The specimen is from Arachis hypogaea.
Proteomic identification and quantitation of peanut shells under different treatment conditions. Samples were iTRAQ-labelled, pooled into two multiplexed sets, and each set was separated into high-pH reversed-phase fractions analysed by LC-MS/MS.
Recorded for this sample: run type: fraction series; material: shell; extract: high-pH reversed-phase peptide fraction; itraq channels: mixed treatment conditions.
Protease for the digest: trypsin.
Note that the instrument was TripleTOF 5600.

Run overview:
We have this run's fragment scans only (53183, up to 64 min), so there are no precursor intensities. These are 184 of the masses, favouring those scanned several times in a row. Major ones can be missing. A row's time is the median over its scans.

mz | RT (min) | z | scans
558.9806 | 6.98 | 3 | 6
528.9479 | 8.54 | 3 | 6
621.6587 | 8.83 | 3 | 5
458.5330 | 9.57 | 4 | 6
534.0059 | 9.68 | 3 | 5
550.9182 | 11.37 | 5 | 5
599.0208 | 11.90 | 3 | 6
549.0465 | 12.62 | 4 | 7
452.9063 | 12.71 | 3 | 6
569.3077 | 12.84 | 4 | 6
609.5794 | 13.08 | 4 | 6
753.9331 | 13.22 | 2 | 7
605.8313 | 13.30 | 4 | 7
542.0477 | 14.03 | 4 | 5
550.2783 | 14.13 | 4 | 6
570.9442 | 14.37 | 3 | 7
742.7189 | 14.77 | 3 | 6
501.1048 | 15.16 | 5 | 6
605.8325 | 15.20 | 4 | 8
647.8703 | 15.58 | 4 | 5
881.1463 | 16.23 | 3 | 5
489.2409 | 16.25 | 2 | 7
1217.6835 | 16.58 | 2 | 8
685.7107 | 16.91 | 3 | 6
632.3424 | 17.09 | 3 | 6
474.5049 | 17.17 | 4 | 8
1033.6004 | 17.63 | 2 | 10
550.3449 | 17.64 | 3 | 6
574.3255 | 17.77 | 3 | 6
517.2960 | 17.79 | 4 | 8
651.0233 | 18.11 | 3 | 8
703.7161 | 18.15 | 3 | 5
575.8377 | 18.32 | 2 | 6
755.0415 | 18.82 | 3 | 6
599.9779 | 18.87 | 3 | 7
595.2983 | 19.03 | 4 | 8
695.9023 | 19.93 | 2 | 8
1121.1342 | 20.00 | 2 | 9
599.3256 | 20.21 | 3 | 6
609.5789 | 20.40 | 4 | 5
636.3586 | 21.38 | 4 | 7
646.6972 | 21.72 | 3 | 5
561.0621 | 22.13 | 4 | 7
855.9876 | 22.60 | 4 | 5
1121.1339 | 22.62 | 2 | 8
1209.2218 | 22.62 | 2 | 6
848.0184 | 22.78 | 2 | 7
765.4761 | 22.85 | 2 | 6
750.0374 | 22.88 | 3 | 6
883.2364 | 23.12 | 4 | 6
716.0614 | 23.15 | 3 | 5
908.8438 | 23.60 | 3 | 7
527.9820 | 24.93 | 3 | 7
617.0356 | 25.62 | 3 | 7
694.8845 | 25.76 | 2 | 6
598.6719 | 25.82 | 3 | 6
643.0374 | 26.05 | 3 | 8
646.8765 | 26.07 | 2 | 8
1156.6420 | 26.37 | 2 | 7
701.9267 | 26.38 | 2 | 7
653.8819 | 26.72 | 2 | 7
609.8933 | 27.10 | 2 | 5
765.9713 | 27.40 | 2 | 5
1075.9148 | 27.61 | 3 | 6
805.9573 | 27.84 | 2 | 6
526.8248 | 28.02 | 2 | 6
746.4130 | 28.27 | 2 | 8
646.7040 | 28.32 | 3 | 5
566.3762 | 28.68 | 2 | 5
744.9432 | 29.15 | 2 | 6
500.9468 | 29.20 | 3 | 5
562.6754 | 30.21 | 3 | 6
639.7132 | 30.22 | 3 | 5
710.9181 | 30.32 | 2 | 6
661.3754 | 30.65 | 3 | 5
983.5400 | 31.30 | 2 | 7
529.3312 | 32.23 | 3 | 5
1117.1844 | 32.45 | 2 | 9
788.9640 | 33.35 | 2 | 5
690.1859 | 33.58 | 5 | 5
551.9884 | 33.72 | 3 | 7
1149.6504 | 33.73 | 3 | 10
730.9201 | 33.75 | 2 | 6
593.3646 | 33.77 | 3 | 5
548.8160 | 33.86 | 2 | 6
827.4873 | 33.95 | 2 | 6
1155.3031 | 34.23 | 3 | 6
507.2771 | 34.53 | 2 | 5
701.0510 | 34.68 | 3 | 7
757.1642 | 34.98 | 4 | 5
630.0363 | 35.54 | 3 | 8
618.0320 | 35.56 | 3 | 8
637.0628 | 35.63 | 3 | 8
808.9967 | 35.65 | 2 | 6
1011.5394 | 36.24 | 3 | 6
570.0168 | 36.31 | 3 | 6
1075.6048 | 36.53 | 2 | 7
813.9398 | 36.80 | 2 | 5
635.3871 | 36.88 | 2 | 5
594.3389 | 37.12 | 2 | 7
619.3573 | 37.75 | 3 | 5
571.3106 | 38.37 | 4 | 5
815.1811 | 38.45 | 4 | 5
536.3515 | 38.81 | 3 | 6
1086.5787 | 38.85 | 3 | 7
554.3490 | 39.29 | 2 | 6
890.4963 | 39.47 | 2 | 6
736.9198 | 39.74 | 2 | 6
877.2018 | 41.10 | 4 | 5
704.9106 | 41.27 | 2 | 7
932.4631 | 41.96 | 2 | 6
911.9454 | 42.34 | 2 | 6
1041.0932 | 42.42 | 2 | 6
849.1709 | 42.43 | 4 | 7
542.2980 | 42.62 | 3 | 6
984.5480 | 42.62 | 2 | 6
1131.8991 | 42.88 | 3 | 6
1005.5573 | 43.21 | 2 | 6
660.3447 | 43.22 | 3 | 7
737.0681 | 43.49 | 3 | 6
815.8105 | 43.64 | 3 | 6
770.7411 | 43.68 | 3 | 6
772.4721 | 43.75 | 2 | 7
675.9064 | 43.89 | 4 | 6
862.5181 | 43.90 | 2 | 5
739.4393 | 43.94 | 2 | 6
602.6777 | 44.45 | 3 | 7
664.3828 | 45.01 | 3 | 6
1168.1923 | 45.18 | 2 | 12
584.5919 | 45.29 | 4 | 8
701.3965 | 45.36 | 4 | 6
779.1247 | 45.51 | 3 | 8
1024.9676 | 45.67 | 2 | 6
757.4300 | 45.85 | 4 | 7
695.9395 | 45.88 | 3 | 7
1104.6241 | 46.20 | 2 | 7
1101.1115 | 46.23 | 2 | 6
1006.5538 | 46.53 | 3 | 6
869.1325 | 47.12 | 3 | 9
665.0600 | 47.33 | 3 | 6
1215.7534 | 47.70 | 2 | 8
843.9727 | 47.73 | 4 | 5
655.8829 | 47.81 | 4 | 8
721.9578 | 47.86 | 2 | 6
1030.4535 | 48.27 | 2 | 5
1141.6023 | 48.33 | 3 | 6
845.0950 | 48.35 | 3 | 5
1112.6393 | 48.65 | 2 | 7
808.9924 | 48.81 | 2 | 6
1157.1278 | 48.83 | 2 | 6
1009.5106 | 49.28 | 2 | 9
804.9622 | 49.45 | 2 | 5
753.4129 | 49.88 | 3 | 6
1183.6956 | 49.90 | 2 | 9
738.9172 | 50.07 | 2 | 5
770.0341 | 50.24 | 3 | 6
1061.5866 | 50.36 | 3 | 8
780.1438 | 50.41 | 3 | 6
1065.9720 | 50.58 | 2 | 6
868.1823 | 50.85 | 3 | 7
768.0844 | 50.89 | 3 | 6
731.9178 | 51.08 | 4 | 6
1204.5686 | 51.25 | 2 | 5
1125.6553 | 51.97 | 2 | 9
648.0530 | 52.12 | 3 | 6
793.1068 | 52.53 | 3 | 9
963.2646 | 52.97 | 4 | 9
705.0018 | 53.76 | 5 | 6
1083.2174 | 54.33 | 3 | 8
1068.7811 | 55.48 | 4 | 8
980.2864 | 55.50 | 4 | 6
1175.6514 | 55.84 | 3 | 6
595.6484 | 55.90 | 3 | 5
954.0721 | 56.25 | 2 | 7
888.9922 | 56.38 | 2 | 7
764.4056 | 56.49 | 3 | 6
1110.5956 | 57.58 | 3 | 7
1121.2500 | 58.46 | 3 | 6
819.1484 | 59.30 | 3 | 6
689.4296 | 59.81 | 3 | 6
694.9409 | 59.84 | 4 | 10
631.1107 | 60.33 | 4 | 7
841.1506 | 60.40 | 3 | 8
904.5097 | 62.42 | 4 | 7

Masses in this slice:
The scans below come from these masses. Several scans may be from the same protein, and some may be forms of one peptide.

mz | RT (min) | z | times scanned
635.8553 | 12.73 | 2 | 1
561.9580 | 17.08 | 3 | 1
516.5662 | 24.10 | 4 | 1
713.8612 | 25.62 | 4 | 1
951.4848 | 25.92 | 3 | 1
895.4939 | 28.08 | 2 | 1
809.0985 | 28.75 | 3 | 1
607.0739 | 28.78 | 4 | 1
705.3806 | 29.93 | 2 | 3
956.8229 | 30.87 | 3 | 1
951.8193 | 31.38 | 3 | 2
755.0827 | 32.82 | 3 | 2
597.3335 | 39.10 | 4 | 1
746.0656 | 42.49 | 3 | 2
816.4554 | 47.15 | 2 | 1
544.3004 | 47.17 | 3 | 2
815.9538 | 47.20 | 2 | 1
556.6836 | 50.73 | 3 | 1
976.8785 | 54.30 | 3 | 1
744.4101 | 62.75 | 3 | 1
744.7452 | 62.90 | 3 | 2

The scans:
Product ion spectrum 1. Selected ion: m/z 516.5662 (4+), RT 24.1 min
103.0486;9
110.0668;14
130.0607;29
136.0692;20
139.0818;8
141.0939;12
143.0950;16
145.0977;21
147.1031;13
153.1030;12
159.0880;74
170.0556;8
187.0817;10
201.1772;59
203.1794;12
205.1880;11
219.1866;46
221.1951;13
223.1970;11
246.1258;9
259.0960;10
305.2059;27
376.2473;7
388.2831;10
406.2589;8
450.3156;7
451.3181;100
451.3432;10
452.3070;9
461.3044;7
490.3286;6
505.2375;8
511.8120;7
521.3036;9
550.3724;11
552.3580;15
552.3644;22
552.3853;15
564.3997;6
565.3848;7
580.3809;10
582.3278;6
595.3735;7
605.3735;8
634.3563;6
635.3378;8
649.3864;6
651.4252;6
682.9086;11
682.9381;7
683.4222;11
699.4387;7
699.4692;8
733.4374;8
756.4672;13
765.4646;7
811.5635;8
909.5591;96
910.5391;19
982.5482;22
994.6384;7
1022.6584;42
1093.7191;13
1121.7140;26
Candidate: (itraq8)-K(itraq8)GDLVWGFTK(itraq8) - 0.99
Assigned peaks:
451.3181 y1+ +K(itraq8)
552.3644 y2+ +T
699.4387 y3+ +F
756.4672 y4+ +G
521.3036 y6++ +VW
909.5591 b3+ +(itraq8)-K(itraq8)GD
1022.6584 b4+ +L
1121.7140 b5+ +V
682.9086 b7++ +WG
552.3580 b5-H2O++
1093.7191 a5+

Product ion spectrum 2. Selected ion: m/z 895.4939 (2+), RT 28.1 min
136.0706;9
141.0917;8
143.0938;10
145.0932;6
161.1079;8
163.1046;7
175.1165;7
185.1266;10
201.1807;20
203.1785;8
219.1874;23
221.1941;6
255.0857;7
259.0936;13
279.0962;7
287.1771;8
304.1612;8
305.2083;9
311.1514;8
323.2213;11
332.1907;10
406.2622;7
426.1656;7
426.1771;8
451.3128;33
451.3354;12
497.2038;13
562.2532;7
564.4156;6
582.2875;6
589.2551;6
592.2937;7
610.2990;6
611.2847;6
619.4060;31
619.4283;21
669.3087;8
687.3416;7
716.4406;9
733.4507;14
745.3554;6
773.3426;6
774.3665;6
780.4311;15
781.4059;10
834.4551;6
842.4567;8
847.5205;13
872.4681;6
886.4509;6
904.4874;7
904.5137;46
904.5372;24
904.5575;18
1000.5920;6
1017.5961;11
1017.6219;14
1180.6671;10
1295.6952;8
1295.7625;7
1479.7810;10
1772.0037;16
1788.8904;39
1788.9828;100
Candidate: LAFYDYIGNNPAK(itraq8) - 0.99
Assigned peaks:
451.3128 y1+ +K(itraq8)
619.4060 y3+ +PA
733.4507 y4+ +N
904.5137 y6+ +GN
1017.5961 y7+ +I
1180.6671 y8+ +Y
1295.6952 y9+ +D
185.1266 b2+ +LA
332.1907 b3+ +F
610.2990 b5+ +YD
773.3426 b6+ +Y
886.4509 b7+ +I
1000.5920 y7-NH3+
582.2875 a5+
745.3554 a6+
426.1656 internal FYD
497.2038 internal AFYD

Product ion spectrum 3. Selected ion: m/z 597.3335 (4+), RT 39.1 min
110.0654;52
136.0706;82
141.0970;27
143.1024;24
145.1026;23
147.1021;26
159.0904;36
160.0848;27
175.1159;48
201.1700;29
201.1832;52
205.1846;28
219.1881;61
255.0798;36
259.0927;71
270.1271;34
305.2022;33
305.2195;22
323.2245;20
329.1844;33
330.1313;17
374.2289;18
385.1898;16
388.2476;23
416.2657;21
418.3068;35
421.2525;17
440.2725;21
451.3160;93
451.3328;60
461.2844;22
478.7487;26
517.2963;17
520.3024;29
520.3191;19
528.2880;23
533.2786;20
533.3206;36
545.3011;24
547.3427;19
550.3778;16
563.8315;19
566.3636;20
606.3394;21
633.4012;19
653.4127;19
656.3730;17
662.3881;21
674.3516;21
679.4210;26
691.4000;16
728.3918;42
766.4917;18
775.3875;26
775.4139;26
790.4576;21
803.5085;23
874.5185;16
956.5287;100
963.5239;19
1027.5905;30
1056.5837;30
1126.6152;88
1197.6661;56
Candidate: (itraq8)-SQHALDVAALLSTTEELQR - 0.99
Assigned peaks:
175.1159 y1+ +R
416.2657 y3+ +LQ
545.3011 y4+ +E
674.3516 y5+ +E
775.3875 y6+ +T
520.3024 b2+ +(itraq8)-SQ
329.1844 b3++ +H
728.3918 b4+ +A
421.2525 b5++ +L
956.5287 b6+ +D
528.2880 b7++ +V
1126.6152 b8+ +A
1197.6661 b9+ +A

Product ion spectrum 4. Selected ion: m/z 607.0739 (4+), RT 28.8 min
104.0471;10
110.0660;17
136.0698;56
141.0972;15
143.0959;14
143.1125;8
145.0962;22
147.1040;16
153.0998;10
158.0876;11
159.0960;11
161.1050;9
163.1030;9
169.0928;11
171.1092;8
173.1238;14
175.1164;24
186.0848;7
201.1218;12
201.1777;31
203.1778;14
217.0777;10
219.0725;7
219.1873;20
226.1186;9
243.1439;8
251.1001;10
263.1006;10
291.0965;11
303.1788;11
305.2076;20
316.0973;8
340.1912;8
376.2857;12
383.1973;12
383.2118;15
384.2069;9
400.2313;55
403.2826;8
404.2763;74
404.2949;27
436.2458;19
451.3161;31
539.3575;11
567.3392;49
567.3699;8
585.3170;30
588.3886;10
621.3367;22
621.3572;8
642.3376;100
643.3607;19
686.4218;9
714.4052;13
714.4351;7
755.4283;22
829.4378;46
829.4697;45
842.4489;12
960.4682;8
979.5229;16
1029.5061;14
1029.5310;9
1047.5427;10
Candidate: (itraq8)-MQGLAVTDYYPMYHK(itraq8) - 0.90
Assigned peaks:
451.3161 y1+ +K(itraq8)
588.3886 y2+ +H
979.5229 y5+ +PMY
436.2458 b1+ +(itraq8)-M
621.3367 b3+ +QG

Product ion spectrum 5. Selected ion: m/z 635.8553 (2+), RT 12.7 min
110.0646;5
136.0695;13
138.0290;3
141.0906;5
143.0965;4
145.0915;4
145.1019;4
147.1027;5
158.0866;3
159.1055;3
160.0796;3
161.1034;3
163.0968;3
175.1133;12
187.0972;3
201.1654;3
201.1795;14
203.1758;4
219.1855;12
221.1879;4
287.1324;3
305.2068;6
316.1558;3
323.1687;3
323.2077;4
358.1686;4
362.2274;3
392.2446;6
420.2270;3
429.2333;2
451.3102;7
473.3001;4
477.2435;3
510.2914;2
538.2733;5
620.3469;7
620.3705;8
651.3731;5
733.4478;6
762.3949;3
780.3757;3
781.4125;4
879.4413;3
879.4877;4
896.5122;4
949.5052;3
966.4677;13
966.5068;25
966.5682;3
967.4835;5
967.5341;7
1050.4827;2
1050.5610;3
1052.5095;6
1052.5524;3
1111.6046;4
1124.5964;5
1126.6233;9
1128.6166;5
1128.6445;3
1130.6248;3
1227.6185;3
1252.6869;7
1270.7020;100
Candidate: (itraq8)-SVELYAER - 0.90
Assigned peaks:
780.3757 y6+
879.4413 y7+ +V
392.2446 b1+ +(itraq8)-S
620.3469 b3+ +VE
733.4478 b4+ +L
896.5122 b5+ +Y
967.5341 b6+ +A
287.1324 y2-NH3+
358.1686 y3-NH3+
473.3001 b2-H2O+
949.5052 b6-H2O+

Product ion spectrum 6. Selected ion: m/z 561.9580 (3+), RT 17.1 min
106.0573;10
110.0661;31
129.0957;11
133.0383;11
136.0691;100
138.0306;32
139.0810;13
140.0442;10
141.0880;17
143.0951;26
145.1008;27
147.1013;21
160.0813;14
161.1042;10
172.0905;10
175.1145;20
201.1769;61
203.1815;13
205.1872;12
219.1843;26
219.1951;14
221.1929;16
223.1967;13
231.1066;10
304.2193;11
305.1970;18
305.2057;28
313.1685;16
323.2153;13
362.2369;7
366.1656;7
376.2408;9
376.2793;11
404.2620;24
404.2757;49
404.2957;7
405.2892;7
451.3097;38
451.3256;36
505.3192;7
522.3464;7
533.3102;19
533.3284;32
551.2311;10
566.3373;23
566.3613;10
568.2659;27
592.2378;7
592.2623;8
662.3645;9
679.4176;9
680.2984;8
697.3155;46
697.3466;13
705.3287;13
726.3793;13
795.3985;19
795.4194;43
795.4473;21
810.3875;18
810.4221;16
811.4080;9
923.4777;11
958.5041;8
Candidate: (itraq8)-VEFDYC(cam)DK(itraq8) - 0.99
Assigned peaks:
451.3256 y1+ +K(itraq8)
566.3373 y2+ +D
726.3793 y3+ +C(cam)
404.2757 b1+ +(itraq8)-V
533.3284 b2+ +E
795.4194 b4+ +FD
376.2793 a1+
505.3192 a2+

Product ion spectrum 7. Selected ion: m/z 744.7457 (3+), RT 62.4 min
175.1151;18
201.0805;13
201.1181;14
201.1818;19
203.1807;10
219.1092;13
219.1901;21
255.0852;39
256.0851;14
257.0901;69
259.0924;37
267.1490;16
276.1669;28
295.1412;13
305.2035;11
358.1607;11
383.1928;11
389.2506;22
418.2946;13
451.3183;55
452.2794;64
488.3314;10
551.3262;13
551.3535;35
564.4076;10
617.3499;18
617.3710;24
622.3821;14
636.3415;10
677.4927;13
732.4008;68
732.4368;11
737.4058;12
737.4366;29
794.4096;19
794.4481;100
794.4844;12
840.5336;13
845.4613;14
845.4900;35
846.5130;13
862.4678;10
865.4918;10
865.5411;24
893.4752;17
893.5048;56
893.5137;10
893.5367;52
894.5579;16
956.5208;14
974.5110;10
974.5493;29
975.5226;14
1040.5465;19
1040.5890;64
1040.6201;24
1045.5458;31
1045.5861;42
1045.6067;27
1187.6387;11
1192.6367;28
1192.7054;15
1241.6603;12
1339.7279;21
Candidate: (itraq8)-FVADGVFFAELN(deam)EVLTR - 0.98
Assigned peaks:
276.1669 y2+ +TR
389.2506 y3+ +L
617.3710 y5+ +EV
732.4008 y6+ +N(deam)
845.4613 y7+ +L
974.5110 y8+ +E
1045.5458 y9+ +A
1192.6367 y10+ +F
452.2794 b1+ +(itraq8)-F
551.3535 b2+ +V
622.3821 b3+ +A
737.4058 b4+ +D
794.4481 b5+ +G
893.5048 b6+ +V
1040.5890 b7+ +F
1187.6387 b8+ +F
956.5208 y8-H2O+
358.1607 internal ELN(deam)

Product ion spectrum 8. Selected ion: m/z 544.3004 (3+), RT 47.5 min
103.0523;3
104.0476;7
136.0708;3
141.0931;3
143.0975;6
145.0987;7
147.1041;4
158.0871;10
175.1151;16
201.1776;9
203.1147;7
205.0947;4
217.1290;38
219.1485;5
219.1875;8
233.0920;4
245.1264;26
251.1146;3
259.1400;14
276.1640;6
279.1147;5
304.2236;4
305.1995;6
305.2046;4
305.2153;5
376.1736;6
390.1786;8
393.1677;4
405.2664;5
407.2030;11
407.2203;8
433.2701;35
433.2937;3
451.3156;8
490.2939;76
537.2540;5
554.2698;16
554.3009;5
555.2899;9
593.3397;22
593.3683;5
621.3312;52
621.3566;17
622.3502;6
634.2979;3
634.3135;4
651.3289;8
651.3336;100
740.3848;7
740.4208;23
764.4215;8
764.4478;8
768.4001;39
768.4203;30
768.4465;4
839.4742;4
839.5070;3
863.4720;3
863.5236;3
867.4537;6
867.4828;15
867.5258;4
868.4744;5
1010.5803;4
Candidate: (itraq8)-QGMFVIPFMTR - 0.99
Assigned peaks:
276.1640 y2+ +TR
407.2030 y3+ +M
554.2698 y4+ +F
651.3289 y5+ +P
764.4215 y6+ +I
863.4720 y7+ +V
433.2701 b1+ +(itraq8)-Q
490.2939 b2+ +G
621.3312 b3+ +M
768.4001 b4+ +F
867.4828 b5+ +V
259.1400 y2-NH3+
390.1786 y3-NH3+
537.2540 y4-NH3+
634.2979 y5-NH3+
593.3397 a3+
839.4742 a5+
245.1264 internal PF
279.1147 internal MF

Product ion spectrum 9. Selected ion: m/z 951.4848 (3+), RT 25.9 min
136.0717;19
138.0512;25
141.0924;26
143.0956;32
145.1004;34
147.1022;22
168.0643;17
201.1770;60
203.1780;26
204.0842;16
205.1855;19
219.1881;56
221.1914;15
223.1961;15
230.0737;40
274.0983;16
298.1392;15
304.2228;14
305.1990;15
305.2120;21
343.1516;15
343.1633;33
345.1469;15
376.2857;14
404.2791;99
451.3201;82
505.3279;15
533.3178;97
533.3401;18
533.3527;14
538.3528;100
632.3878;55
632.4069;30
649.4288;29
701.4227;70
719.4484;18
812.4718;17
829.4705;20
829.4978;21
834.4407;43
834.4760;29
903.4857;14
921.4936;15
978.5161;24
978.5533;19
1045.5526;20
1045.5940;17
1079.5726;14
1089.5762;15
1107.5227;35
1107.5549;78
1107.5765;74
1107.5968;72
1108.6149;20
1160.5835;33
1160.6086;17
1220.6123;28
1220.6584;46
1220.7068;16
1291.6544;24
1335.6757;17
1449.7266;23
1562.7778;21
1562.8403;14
Candidate: (itraq8)-VEVSDSGELNNLMDSEQYSK(itraq8) - 0.99
Assigned peaks:
451.3201 y1+ +K(itraq8)
538.3528 y2+ +S
701.4227 y3+ +Y
829.4705 y4+ +Q
1045.5526 y6+ +SE
1160.5835 y7+ +D
404.2791 b1+ +(itraq8)-V
533.3178 b2+ +E
632.3878 b3+ +V
834.4407 b5+ +SD
921.4936 b6+ +S
978.5161 b7+ +G
1107.5549 b8+ +E
1220.6123 b9+ +L
903.4857 b6-H2O+
376.2857 a1+
505.3279 a2+
305.2120 cleaved tag

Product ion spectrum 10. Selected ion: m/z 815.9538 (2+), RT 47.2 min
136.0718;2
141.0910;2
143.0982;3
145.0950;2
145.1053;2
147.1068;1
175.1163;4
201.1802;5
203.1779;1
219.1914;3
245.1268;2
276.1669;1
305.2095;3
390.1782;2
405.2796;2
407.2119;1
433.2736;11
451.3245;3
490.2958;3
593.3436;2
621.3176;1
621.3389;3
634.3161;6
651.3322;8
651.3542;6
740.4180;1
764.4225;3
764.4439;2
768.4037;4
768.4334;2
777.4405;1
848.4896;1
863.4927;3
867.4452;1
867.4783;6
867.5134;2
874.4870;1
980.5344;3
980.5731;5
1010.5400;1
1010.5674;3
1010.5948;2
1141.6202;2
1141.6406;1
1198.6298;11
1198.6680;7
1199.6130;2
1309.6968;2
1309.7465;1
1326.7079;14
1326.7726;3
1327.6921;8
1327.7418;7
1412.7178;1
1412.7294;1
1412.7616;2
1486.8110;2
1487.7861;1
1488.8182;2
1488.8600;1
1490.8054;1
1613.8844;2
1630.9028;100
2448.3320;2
The same neutral mass as scan 8, at another charge and at about the same time. Shared peaks include that scan's b2+, b3+, b4+, b5+, y2+, y3+, y5+ and y6+.
Candidate: (itraq8)-QGMFVIPFMTR - 0.99
Assigned peaks:
175.1163 y1+ +R
276.1669 y2+ +T
407.2119 y3+ +M
651.3322 y5+ +PF
764.4225 y6+ +I
863.4927 y7+ +V
1010.5400 y8+ +F
1141.6202 y9+ +M
1198.6298 y10+ +G
433.2736 b1+ +(itraq8)-Q
490.2958 b2+ +G
621.3389 b3+ +M
768.4037 b4+ +F
867.4783 b5+ +V
980.5731 b6+ +I
390.1782 y3-NH3+
634.3161 y5-NH3+
405.2796 a1+
593.3436 a3+

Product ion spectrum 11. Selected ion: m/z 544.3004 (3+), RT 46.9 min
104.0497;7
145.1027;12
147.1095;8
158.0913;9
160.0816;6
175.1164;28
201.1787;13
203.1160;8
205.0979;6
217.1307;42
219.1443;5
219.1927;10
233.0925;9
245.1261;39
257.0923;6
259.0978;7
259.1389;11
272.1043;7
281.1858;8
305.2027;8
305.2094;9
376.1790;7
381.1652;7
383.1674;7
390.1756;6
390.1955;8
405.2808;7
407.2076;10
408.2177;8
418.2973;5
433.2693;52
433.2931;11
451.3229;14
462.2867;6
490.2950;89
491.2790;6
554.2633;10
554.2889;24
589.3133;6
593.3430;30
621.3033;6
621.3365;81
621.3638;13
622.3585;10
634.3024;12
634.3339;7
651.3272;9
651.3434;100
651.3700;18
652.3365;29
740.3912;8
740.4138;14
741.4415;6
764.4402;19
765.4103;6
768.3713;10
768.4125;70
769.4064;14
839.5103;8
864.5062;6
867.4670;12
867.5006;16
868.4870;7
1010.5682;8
Same precursor as scan 8. Shared peaks include scan 8's b1+, b2+, b3+, b4+, b5+, y3+ and y5+.
Candidate: (itraq8)-QGMFVIPFMTR - 0.99
Assigned peaks:
175.1164 y1+ +R
407.2076 y3+ +MT
651.3272 y5+ +PF
1010.5682 y8+ +FVI
433.2693 b1+ +(itraq8)-Q
490.2950 b2+ +G
621.3365 b3+ +M
768.4125 b4+ +F
867.4670 b5+ +V
158.0913 y1-NH3+
259.1389 y2-NH3+
390.1756 y3-NH3+
634.3024 y5-NH3+
405.2808 a1+
593.3430 a3+

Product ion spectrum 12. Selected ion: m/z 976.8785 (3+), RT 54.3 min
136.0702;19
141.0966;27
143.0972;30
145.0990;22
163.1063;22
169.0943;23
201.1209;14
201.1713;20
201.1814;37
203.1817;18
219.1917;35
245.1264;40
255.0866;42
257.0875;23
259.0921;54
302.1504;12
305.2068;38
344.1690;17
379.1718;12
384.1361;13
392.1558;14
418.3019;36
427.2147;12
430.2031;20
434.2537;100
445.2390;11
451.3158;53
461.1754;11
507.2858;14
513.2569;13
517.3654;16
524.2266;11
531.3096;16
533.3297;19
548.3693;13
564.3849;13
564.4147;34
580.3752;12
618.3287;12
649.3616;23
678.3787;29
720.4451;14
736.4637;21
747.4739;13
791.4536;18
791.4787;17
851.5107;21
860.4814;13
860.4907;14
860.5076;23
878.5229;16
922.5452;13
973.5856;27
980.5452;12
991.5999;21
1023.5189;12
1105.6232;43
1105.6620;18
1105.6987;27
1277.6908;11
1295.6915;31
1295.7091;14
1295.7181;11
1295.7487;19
Candidate: (itraq8)-EPFISLNPFGQVPAFEDGDLK(itraq8) - 0.45; alternatively (itraq8)-EPFLSLNPFGQVPAFEDGDLK(itraq8) - 0.45
Mass alone cannot separate the I and L versions.
Assigned peaks (top candidate):
451.3158 y1+ +K(itraq8)
736.4637 y4+ +GDL
1295.6915 y9+
434.2537 b1+ +(itraq8)-E
531.3096 b2+ +P
678.3787 b3+ +F
791.4536 b4+ +I
1105.6232 b7+ +SLN
1277.6908 y9-H2O+
860.4814 b5-H2O+
302.1504 internal PFG

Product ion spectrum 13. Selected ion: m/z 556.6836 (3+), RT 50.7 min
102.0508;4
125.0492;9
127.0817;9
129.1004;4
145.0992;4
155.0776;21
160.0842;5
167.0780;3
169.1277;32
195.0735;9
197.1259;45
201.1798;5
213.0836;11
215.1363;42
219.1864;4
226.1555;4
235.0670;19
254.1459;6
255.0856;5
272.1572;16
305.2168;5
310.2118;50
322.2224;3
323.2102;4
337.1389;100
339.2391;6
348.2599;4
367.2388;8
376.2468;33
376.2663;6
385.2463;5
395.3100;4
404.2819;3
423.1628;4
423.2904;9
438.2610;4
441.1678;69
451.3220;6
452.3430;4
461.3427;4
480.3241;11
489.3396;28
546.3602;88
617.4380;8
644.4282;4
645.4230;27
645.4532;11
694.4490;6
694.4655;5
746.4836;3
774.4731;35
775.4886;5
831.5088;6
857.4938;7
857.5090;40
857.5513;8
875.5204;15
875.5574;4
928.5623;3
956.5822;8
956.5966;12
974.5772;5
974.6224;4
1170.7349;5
Candidate: (itraq8)-QIVTEVSRK(itraq8) - 0.20; alternatively (itraq8)-QIVTVESRK(itraq8) - 0.10
The order of two neighbouring residues is in doubt.
Assigned peaks (top candidate):
451.3220 y1+ +K(itraq8)
694.4490 y3+ +SR
546.3602 b2+ +(itraq8)-QI
645.4230 b3+ +V
746.4836 b4+ +T
875.5204 b5+ +E
974.5772 b6+ +V
857.5090 b5-H2O+
956.5822 b6-H2O+
617.4380 a3+
305.2168 cleaved tag

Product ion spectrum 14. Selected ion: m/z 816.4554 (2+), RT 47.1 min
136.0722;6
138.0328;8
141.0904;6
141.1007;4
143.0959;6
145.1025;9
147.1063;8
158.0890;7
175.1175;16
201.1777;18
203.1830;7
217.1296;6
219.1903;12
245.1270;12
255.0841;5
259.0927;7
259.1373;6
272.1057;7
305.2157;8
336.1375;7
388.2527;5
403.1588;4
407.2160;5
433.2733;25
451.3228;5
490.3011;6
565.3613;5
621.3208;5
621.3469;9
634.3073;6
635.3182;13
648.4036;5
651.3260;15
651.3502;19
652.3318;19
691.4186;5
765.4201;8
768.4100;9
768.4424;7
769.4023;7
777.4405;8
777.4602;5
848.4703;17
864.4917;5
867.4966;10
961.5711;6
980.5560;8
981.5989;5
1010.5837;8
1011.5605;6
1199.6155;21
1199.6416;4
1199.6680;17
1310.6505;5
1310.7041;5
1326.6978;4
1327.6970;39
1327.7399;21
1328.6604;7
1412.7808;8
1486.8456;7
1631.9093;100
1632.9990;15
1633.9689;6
Candidate: (itraq8)-QGMFVIPFMTR selected as M+1 - 0.75
Assigned peaks:
175.1175 y1+ +R
651.3260 y5+
433.2733 b1+ +(itraq8)-Q
490.3011 b2+ +G
621.3208 b3+ +M
768.4100 b4+ +F
980.5560 b6+ +VI
259.1373 y2-NH3+
634.3073 y5-NH3+
305.2157 cleaved tag
652.3318 y5+ M+1

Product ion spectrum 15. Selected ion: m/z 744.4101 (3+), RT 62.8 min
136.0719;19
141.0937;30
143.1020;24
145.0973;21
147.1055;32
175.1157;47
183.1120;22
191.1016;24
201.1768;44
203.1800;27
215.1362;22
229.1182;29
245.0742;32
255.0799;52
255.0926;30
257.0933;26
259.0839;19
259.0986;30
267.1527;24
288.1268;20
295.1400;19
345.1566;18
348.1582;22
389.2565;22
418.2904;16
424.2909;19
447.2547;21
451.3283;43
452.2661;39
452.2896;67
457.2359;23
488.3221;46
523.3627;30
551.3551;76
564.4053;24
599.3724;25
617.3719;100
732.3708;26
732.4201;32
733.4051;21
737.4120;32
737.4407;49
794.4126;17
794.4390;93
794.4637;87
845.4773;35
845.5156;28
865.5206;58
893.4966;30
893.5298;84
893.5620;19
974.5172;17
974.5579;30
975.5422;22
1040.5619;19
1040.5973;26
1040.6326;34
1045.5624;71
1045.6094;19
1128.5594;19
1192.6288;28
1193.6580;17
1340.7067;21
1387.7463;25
Compared with scan 7, this peptide measures about 1.01 Da lighter. Shared peaks include scan 7's b1+, b2+, b4+, b5+, b6+, y3+ and y5+.
Candidate: (itraq8)-FVADGVFFAELNEVLTR - 0.99
Assigned peaks:
175.1157 y1+ +R
389.2565 y3+ +LT
488.3221 y4+ +V
617.3719 y5+ +E
452.2896 b1+ +(itraq8)-F
551.3551 b2+ +V
737.4120 b4+ +AD
794.4390 b5+ +G
893.4966 b6+ +V
1040.5619 b7+ +F
1387.7463 b10+ +FAE
424.2909 a1+
523.3627 a2+
348.1582 internal FAE

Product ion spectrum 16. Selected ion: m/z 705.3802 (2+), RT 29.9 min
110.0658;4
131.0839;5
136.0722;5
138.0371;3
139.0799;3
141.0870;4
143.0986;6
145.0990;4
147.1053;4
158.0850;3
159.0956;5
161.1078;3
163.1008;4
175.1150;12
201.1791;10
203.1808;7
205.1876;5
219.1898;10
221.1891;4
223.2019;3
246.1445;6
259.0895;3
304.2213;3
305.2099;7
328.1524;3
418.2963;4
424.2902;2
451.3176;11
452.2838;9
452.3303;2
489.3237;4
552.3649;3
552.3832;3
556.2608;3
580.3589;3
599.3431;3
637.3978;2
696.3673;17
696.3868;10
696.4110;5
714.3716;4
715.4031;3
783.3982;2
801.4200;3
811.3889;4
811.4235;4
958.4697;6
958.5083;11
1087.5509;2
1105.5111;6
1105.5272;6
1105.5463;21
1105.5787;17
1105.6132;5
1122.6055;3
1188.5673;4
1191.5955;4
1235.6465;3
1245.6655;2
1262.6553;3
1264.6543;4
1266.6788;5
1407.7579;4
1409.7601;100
Candidate: (itraq8)-FFDSYSAIR - 0.90
Assigned peaks:
696.3673 y6+
811.3889 y7+ +D
958.4697 y8+ +F
452.2838 b1+ +(itraq8)-F
599.3431 b2+ +F
714.3716 b3+ +D
801.4200 b4+ +S
1235.6465 b8+
783.3982 b4-H2O+
424.2902 a1+

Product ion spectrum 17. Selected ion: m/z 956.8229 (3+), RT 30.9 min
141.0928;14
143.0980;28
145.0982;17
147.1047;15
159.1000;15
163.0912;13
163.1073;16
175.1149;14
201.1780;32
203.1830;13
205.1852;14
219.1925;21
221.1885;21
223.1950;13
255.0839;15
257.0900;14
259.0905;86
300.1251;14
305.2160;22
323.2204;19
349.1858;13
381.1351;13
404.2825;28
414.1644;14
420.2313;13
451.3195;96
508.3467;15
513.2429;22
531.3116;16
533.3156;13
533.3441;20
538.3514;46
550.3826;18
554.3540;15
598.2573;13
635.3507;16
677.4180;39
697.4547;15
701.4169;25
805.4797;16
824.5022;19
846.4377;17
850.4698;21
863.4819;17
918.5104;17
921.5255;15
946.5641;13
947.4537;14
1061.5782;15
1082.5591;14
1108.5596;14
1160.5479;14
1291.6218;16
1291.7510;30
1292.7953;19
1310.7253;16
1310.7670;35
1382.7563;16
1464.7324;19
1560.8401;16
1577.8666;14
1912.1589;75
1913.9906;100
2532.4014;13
Against scan 9, this peptide measures about 16.01 Da heavier. Recurring here: scan 9's b1+, y1+, y2+ and y3+.
Candidate: (itraq8)-VEVSDSGELNNLM(ox)DSEQYSK(itraq8) - 0.90
Assigned peaks:
451.3195 y1+ +K(itraq8)
538.3514 y2+ +S
701.4169 y3+ +Y
404.2825 b1+ +(itraq8)-V
305.2160 cleaved tag

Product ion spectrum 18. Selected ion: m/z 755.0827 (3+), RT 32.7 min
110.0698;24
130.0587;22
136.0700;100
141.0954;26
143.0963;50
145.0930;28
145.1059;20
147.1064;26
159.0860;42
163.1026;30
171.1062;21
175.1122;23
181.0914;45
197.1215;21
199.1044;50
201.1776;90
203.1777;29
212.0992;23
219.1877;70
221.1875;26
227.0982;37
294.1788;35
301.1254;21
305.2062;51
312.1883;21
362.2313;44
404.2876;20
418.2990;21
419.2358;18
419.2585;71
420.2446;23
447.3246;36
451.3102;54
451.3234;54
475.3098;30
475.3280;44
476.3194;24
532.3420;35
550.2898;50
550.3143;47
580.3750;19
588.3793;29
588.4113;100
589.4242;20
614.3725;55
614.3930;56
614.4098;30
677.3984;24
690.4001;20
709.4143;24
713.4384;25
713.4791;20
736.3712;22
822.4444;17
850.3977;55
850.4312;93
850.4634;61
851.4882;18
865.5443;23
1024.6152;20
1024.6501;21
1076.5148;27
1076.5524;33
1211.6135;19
Candidate: (itraq8)-NMWNPEYPTLVYK(itraq8) - 0.99
Assigned peaks:
451.3234 y1+ +K(itraq8)
614.3725 y2+ +Y
713.4384 y3+ +V
1024.6501 y6+ +PTL
419.2585 b1+ +(itraq8)-N
550.2898 b2+ +M
736.3712 b3+ +W
850.4312 b4+ +N
1076.5148 b6+ +PE

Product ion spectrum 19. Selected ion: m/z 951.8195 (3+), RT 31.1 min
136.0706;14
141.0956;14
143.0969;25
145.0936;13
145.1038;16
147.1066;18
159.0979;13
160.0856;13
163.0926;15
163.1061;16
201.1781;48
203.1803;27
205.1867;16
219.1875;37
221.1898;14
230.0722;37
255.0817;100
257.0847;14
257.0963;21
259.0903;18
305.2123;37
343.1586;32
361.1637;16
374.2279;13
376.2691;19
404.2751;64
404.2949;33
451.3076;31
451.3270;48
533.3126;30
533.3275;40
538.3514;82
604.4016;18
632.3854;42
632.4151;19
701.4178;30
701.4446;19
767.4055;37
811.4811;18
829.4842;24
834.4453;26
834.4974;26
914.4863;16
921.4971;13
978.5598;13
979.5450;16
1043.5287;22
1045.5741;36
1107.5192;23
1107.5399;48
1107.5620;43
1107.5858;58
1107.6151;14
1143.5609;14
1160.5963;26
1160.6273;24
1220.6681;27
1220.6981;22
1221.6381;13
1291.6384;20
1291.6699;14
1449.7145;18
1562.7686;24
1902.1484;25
Candidate: (itraq8)-VEVSDSGELNN(deam)LMDSEQYSK(itraq8) - 0.45; alternatively (itraq8)-VEVSDSGELN(deam)NLMDSEQYSK(itraq8) - 0.40; alternatively (itraq8)-VEVSDSGELNNLMDSEQYSK(itraq8) selected as M+1 - 0.10
Assigned peaks (top candidate):
451.3270 y1+ +K(itraq8)
538.3514 y2+ +S
701.4178 y3+ +Y
829.4842 y4+ +Q
1045.5741 y6+ +SE
1160.5963 y7+ +D
1291.6384 y8+ +M
404.2751 b1+ +(itraq8)-V
533.3275 b2+ +E
632.3854 b3+ +V
834.4453 b5+ +SD
921.4971 b6+ +S
1107.5399 b8+ +GE
1449.7145 b11+ +LNN(deam)
1562.7686 b12+ +L
811.4811 y4-H2O+
1143.5609 y7-NH3+
604.4016 a3+
305.2123 cleaved tag

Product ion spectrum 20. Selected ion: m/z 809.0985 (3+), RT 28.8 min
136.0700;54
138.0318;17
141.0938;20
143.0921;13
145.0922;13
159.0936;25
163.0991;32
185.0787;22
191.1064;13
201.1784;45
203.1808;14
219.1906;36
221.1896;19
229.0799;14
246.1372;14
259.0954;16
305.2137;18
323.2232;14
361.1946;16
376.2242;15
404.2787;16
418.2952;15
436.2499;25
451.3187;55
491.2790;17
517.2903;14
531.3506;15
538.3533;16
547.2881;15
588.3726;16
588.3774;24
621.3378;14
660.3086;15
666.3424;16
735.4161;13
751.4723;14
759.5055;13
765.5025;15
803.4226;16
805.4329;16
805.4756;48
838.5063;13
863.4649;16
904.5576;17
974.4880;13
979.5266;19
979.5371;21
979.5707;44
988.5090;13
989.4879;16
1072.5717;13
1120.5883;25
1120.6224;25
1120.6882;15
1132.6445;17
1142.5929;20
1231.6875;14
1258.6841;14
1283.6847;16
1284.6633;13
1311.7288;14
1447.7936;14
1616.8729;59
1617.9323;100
The same neutral mass as scan 4, at another charge and at about the same time. Shared peaks include scan 4's b1+, b3+, y1+, y2+ and y5+.
Candidate: (itraq8)-MQGLAVTDYYPMYHK(itraq8) - 0.99
Assigned peaks:
451.3187 y1+ +K(itraq8)
588.3774 y2+ +H
376.2242 y3++ +Y
979.5371 y5+ +PM
1142.5929 y6+ +Y
436.2499 b1+ +(itraq8)-M
621.3378 b3+ +QG
1120.5883 b8+
1283.6847 b9+ +Y
547.2881 b2-NH3+
803.4226 parent-NH3+++
305.2137 cleaved tag

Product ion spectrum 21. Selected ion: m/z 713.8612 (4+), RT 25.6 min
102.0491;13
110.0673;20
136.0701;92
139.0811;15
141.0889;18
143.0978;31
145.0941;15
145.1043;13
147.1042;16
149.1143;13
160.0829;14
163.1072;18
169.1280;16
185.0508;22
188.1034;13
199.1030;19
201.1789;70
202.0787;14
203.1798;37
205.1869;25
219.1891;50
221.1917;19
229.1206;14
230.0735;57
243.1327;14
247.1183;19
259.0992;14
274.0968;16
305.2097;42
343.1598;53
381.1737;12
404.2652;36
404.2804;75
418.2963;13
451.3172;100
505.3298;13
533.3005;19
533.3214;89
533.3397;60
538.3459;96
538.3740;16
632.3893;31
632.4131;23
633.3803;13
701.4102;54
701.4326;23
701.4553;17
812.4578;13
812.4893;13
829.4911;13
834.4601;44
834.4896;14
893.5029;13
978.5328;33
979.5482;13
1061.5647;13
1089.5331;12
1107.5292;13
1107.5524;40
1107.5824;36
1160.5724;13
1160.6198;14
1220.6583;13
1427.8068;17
The same neutral mass as scan 9, at another charge and at about the same time. Shared peaks include scan 9's b2+, b3+, b5+, b8+, y1+, y2+, y3+ and y7+.
Candidate: (itraq8)-VEVSDSGELNNLMDSEQYSK(itraq8) - 0.90
Assigned peaks:
451.3172 y1+ +K(itraq8)
538.3459 y2+ +S
701.4102 y3+ +Y
1160.5724 y7+
404.2804 b1+ +(itraq8)-V
533.3214 b2+ +E
632.3893 b3+ +V
834.4601 b5+ +SD
1107.5524 b8+ +SGE
1089.5331 b8-H2O+
505.3298 a2+
305.2097 cleaved tag

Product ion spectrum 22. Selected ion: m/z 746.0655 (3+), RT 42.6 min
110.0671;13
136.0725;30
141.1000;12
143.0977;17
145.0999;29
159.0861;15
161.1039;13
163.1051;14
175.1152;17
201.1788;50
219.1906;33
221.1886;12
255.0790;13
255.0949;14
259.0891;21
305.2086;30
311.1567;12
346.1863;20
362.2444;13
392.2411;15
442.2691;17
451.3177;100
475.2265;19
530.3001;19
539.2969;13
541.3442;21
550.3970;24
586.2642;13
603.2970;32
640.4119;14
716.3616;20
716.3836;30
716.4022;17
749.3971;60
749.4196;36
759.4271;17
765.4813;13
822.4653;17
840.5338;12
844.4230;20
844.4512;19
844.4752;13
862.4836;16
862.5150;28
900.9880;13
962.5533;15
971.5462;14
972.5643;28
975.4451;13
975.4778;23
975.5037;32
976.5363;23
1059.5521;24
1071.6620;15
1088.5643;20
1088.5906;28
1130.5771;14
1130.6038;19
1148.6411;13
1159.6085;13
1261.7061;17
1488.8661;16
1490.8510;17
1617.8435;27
Candidate: (itraq8)-SLEDINTALMQIQEGNR - 0.99
Assigned peaks:
346.1863 y3+ +GNR
475.2265 y4+ +E
603.2970 y5+ +Q
716.3616 y6+ +I
844.4230 y7+ +Q
975.4778 y8+ +M
1088.5643 y9+ +L
1159.6085 y10+ +A
392.2411 b1+ +(itraq8)-S
749.3971 b4+ +LED
862.4836 b5+ +I
976.5363 b6+ +N
1261.7061 b9+ +TAL
586.2642 y5-NH3+
844.4752 b5-H2O+
1059.5521 b7-H2O+
1130.6038 b8-H2O+

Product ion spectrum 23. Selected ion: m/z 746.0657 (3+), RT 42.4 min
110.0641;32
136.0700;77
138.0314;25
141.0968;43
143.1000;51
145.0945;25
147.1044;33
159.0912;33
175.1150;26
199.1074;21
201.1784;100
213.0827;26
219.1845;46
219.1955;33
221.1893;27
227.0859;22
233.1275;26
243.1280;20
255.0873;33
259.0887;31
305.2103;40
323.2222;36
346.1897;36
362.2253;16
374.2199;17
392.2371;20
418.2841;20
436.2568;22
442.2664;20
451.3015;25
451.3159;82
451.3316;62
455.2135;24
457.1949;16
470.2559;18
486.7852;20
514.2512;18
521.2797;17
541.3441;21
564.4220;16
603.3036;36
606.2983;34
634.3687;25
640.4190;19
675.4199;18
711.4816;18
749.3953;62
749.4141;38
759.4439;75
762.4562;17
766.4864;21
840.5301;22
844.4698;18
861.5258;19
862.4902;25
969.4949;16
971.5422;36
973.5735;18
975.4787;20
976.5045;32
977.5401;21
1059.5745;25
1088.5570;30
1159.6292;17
The same precursor as scan 22 and at about the same time. Shared peaks include that scan's b1+, b4+, b5+, y3+, y8+ and y9+.
Candidate: (itraq8)-SLEDINTALMQIQEGNR - 0.90
Assigned peaks:
346.1897 y3+ +GNR
975.4787 y8+
1088.5570 y9+ +L
392.2371 b1+ +(itraq8)-S
634.3687 b3+ +LE
749.3953 b4+ +D
862.4902 b5+ +I
844.4698 b5-H2O+
1059.5745 b7-H2O+

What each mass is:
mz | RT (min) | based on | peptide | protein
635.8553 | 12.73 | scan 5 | (itraq8)-SVELYAER | 40S ribosomal protein S3 (A0A0A6ZDX8)
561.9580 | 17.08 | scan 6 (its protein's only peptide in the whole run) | (itraq8)-VEFDYC(cam)DK(itraq8) | MD-2-related lipid-recognition domain-containing protein (A0A445A645) (rests on one peptide)
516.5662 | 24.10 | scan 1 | (itraq8)-K(itraq8)GDLVWGFTK(itraq8) | 2-alkenal reductase (NADP(+)-dependent) (A0A445EIT0)
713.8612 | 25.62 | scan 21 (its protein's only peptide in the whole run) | (itraq8)-VEVSDSGELNNLMDSEQYSK(itraq8) | Glycine cleavage system H protein (A0A445DHE6) (rests on one peptide)
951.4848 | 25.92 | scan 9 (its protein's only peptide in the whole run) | (itraq8)-VEVSDSGELNNLMDSEQYSK(itraq8) | Glycine cleavage system H protein (A0A445DHE6) (rests on one peptide)
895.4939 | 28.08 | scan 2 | LAFYDYIGNNPAK(itraq8) | psbB
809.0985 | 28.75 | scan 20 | (itraq8)-MQGLAVTDYYPMYHK(itraq8) | 2-alkenal reductase (NADP(+)-dependent) (A0A445EIT0)
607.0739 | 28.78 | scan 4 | (itraq8)-MQGLAVTDYYPMYHK(itraq8) | 2-alkenal reductase (NADP(+)-dependent) (A0A445EIT0)
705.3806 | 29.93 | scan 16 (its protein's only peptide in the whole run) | (itraq8)-FFDSYSAIR | Pectate lyase superfamily protein domain-containing protein (A0A444YJ72) (rests on one peptide)
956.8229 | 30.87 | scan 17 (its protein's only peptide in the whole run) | (itraq8)-VEVSDSGELNNLM(ox)DSEQYSK(itraq8) | Glycine cleavage system H protein (A0A445DHE6) (rests on one peptide)
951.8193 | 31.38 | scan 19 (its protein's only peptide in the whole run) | (itraq8)-VEVSDSGELNN(deam)LMDSEQYSK(itraq8) (modification uncertain) | Glycine cleavage system H protein (A0A445DHE6) (rests on one peptide)
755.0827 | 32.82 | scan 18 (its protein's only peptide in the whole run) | (itraq8)-NMWNPEYPTLVYK(itraq8) | Malic enzyme (A0A445EIS2) (rests on one peptide)
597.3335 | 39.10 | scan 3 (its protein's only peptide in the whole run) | (itraq8)-SQHALDVAALLSTTEELQR | WEB family protein (A0A445A763) (rests on one peptide)
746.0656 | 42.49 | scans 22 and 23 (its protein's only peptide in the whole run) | (itraq8)-SLEDINTALMQIQEGNR | Uncharacterized protein (A0A445CRU3) (rests on one peptide)
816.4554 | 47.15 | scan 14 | (itraq8)-QGMFVIPFMTR selected as M+1 (uncertain) | psbB, if the peptide is right
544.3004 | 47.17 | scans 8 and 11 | (itraq8)-QGMFVIPFMTR | psbB
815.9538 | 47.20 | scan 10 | (itraq8)-QGMFVIPFMTR | psbB
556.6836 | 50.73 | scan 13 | (itraq8)-QIVTEVSRK(itraq8) (only a guess) | -
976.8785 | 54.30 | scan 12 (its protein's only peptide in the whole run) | (itraq8)-EPFISLNPFGQVPAFEDGDLK(itraq8) (I or L uncertain) | glutathione transferase (A0A445E631) (rests on one peptide)
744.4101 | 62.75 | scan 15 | (itraq8)-FVADGVFFAELNEVLTR | 40S ribosomal protein S3 (A0A0A6ZDX8)
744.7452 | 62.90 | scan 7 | (itraq8)-FVADGVFFAELN(deam)EVLTR | 40S ribosomal protein S3 (A0A0A6ZDX8)

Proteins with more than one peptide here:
- Scans 1, 4 and 20: 2 peptides of 2-alkenal reductase (NADP(+)-dependent) (Ahy_A02g009978, A0A445EIT0). These scans cover residues 95-104 and 279-293 of its 343 residues.
- Scans 2, 8, 10 and 11: 2 peptides of Photosystem II CP47 reaction center protein (psbB, A0A191UJ98). These scans cover residues 58-68 and 309-321 of its 508 residues. Scan 14 may belong here too.
- Scans 5, 7 and 15: 2 peptides of 40S ribosomal protein S3 (Ahy_A01g001693, A0A0A6ZDX8). These scans cover residues 12-28 and 84-91 of its 244 residues.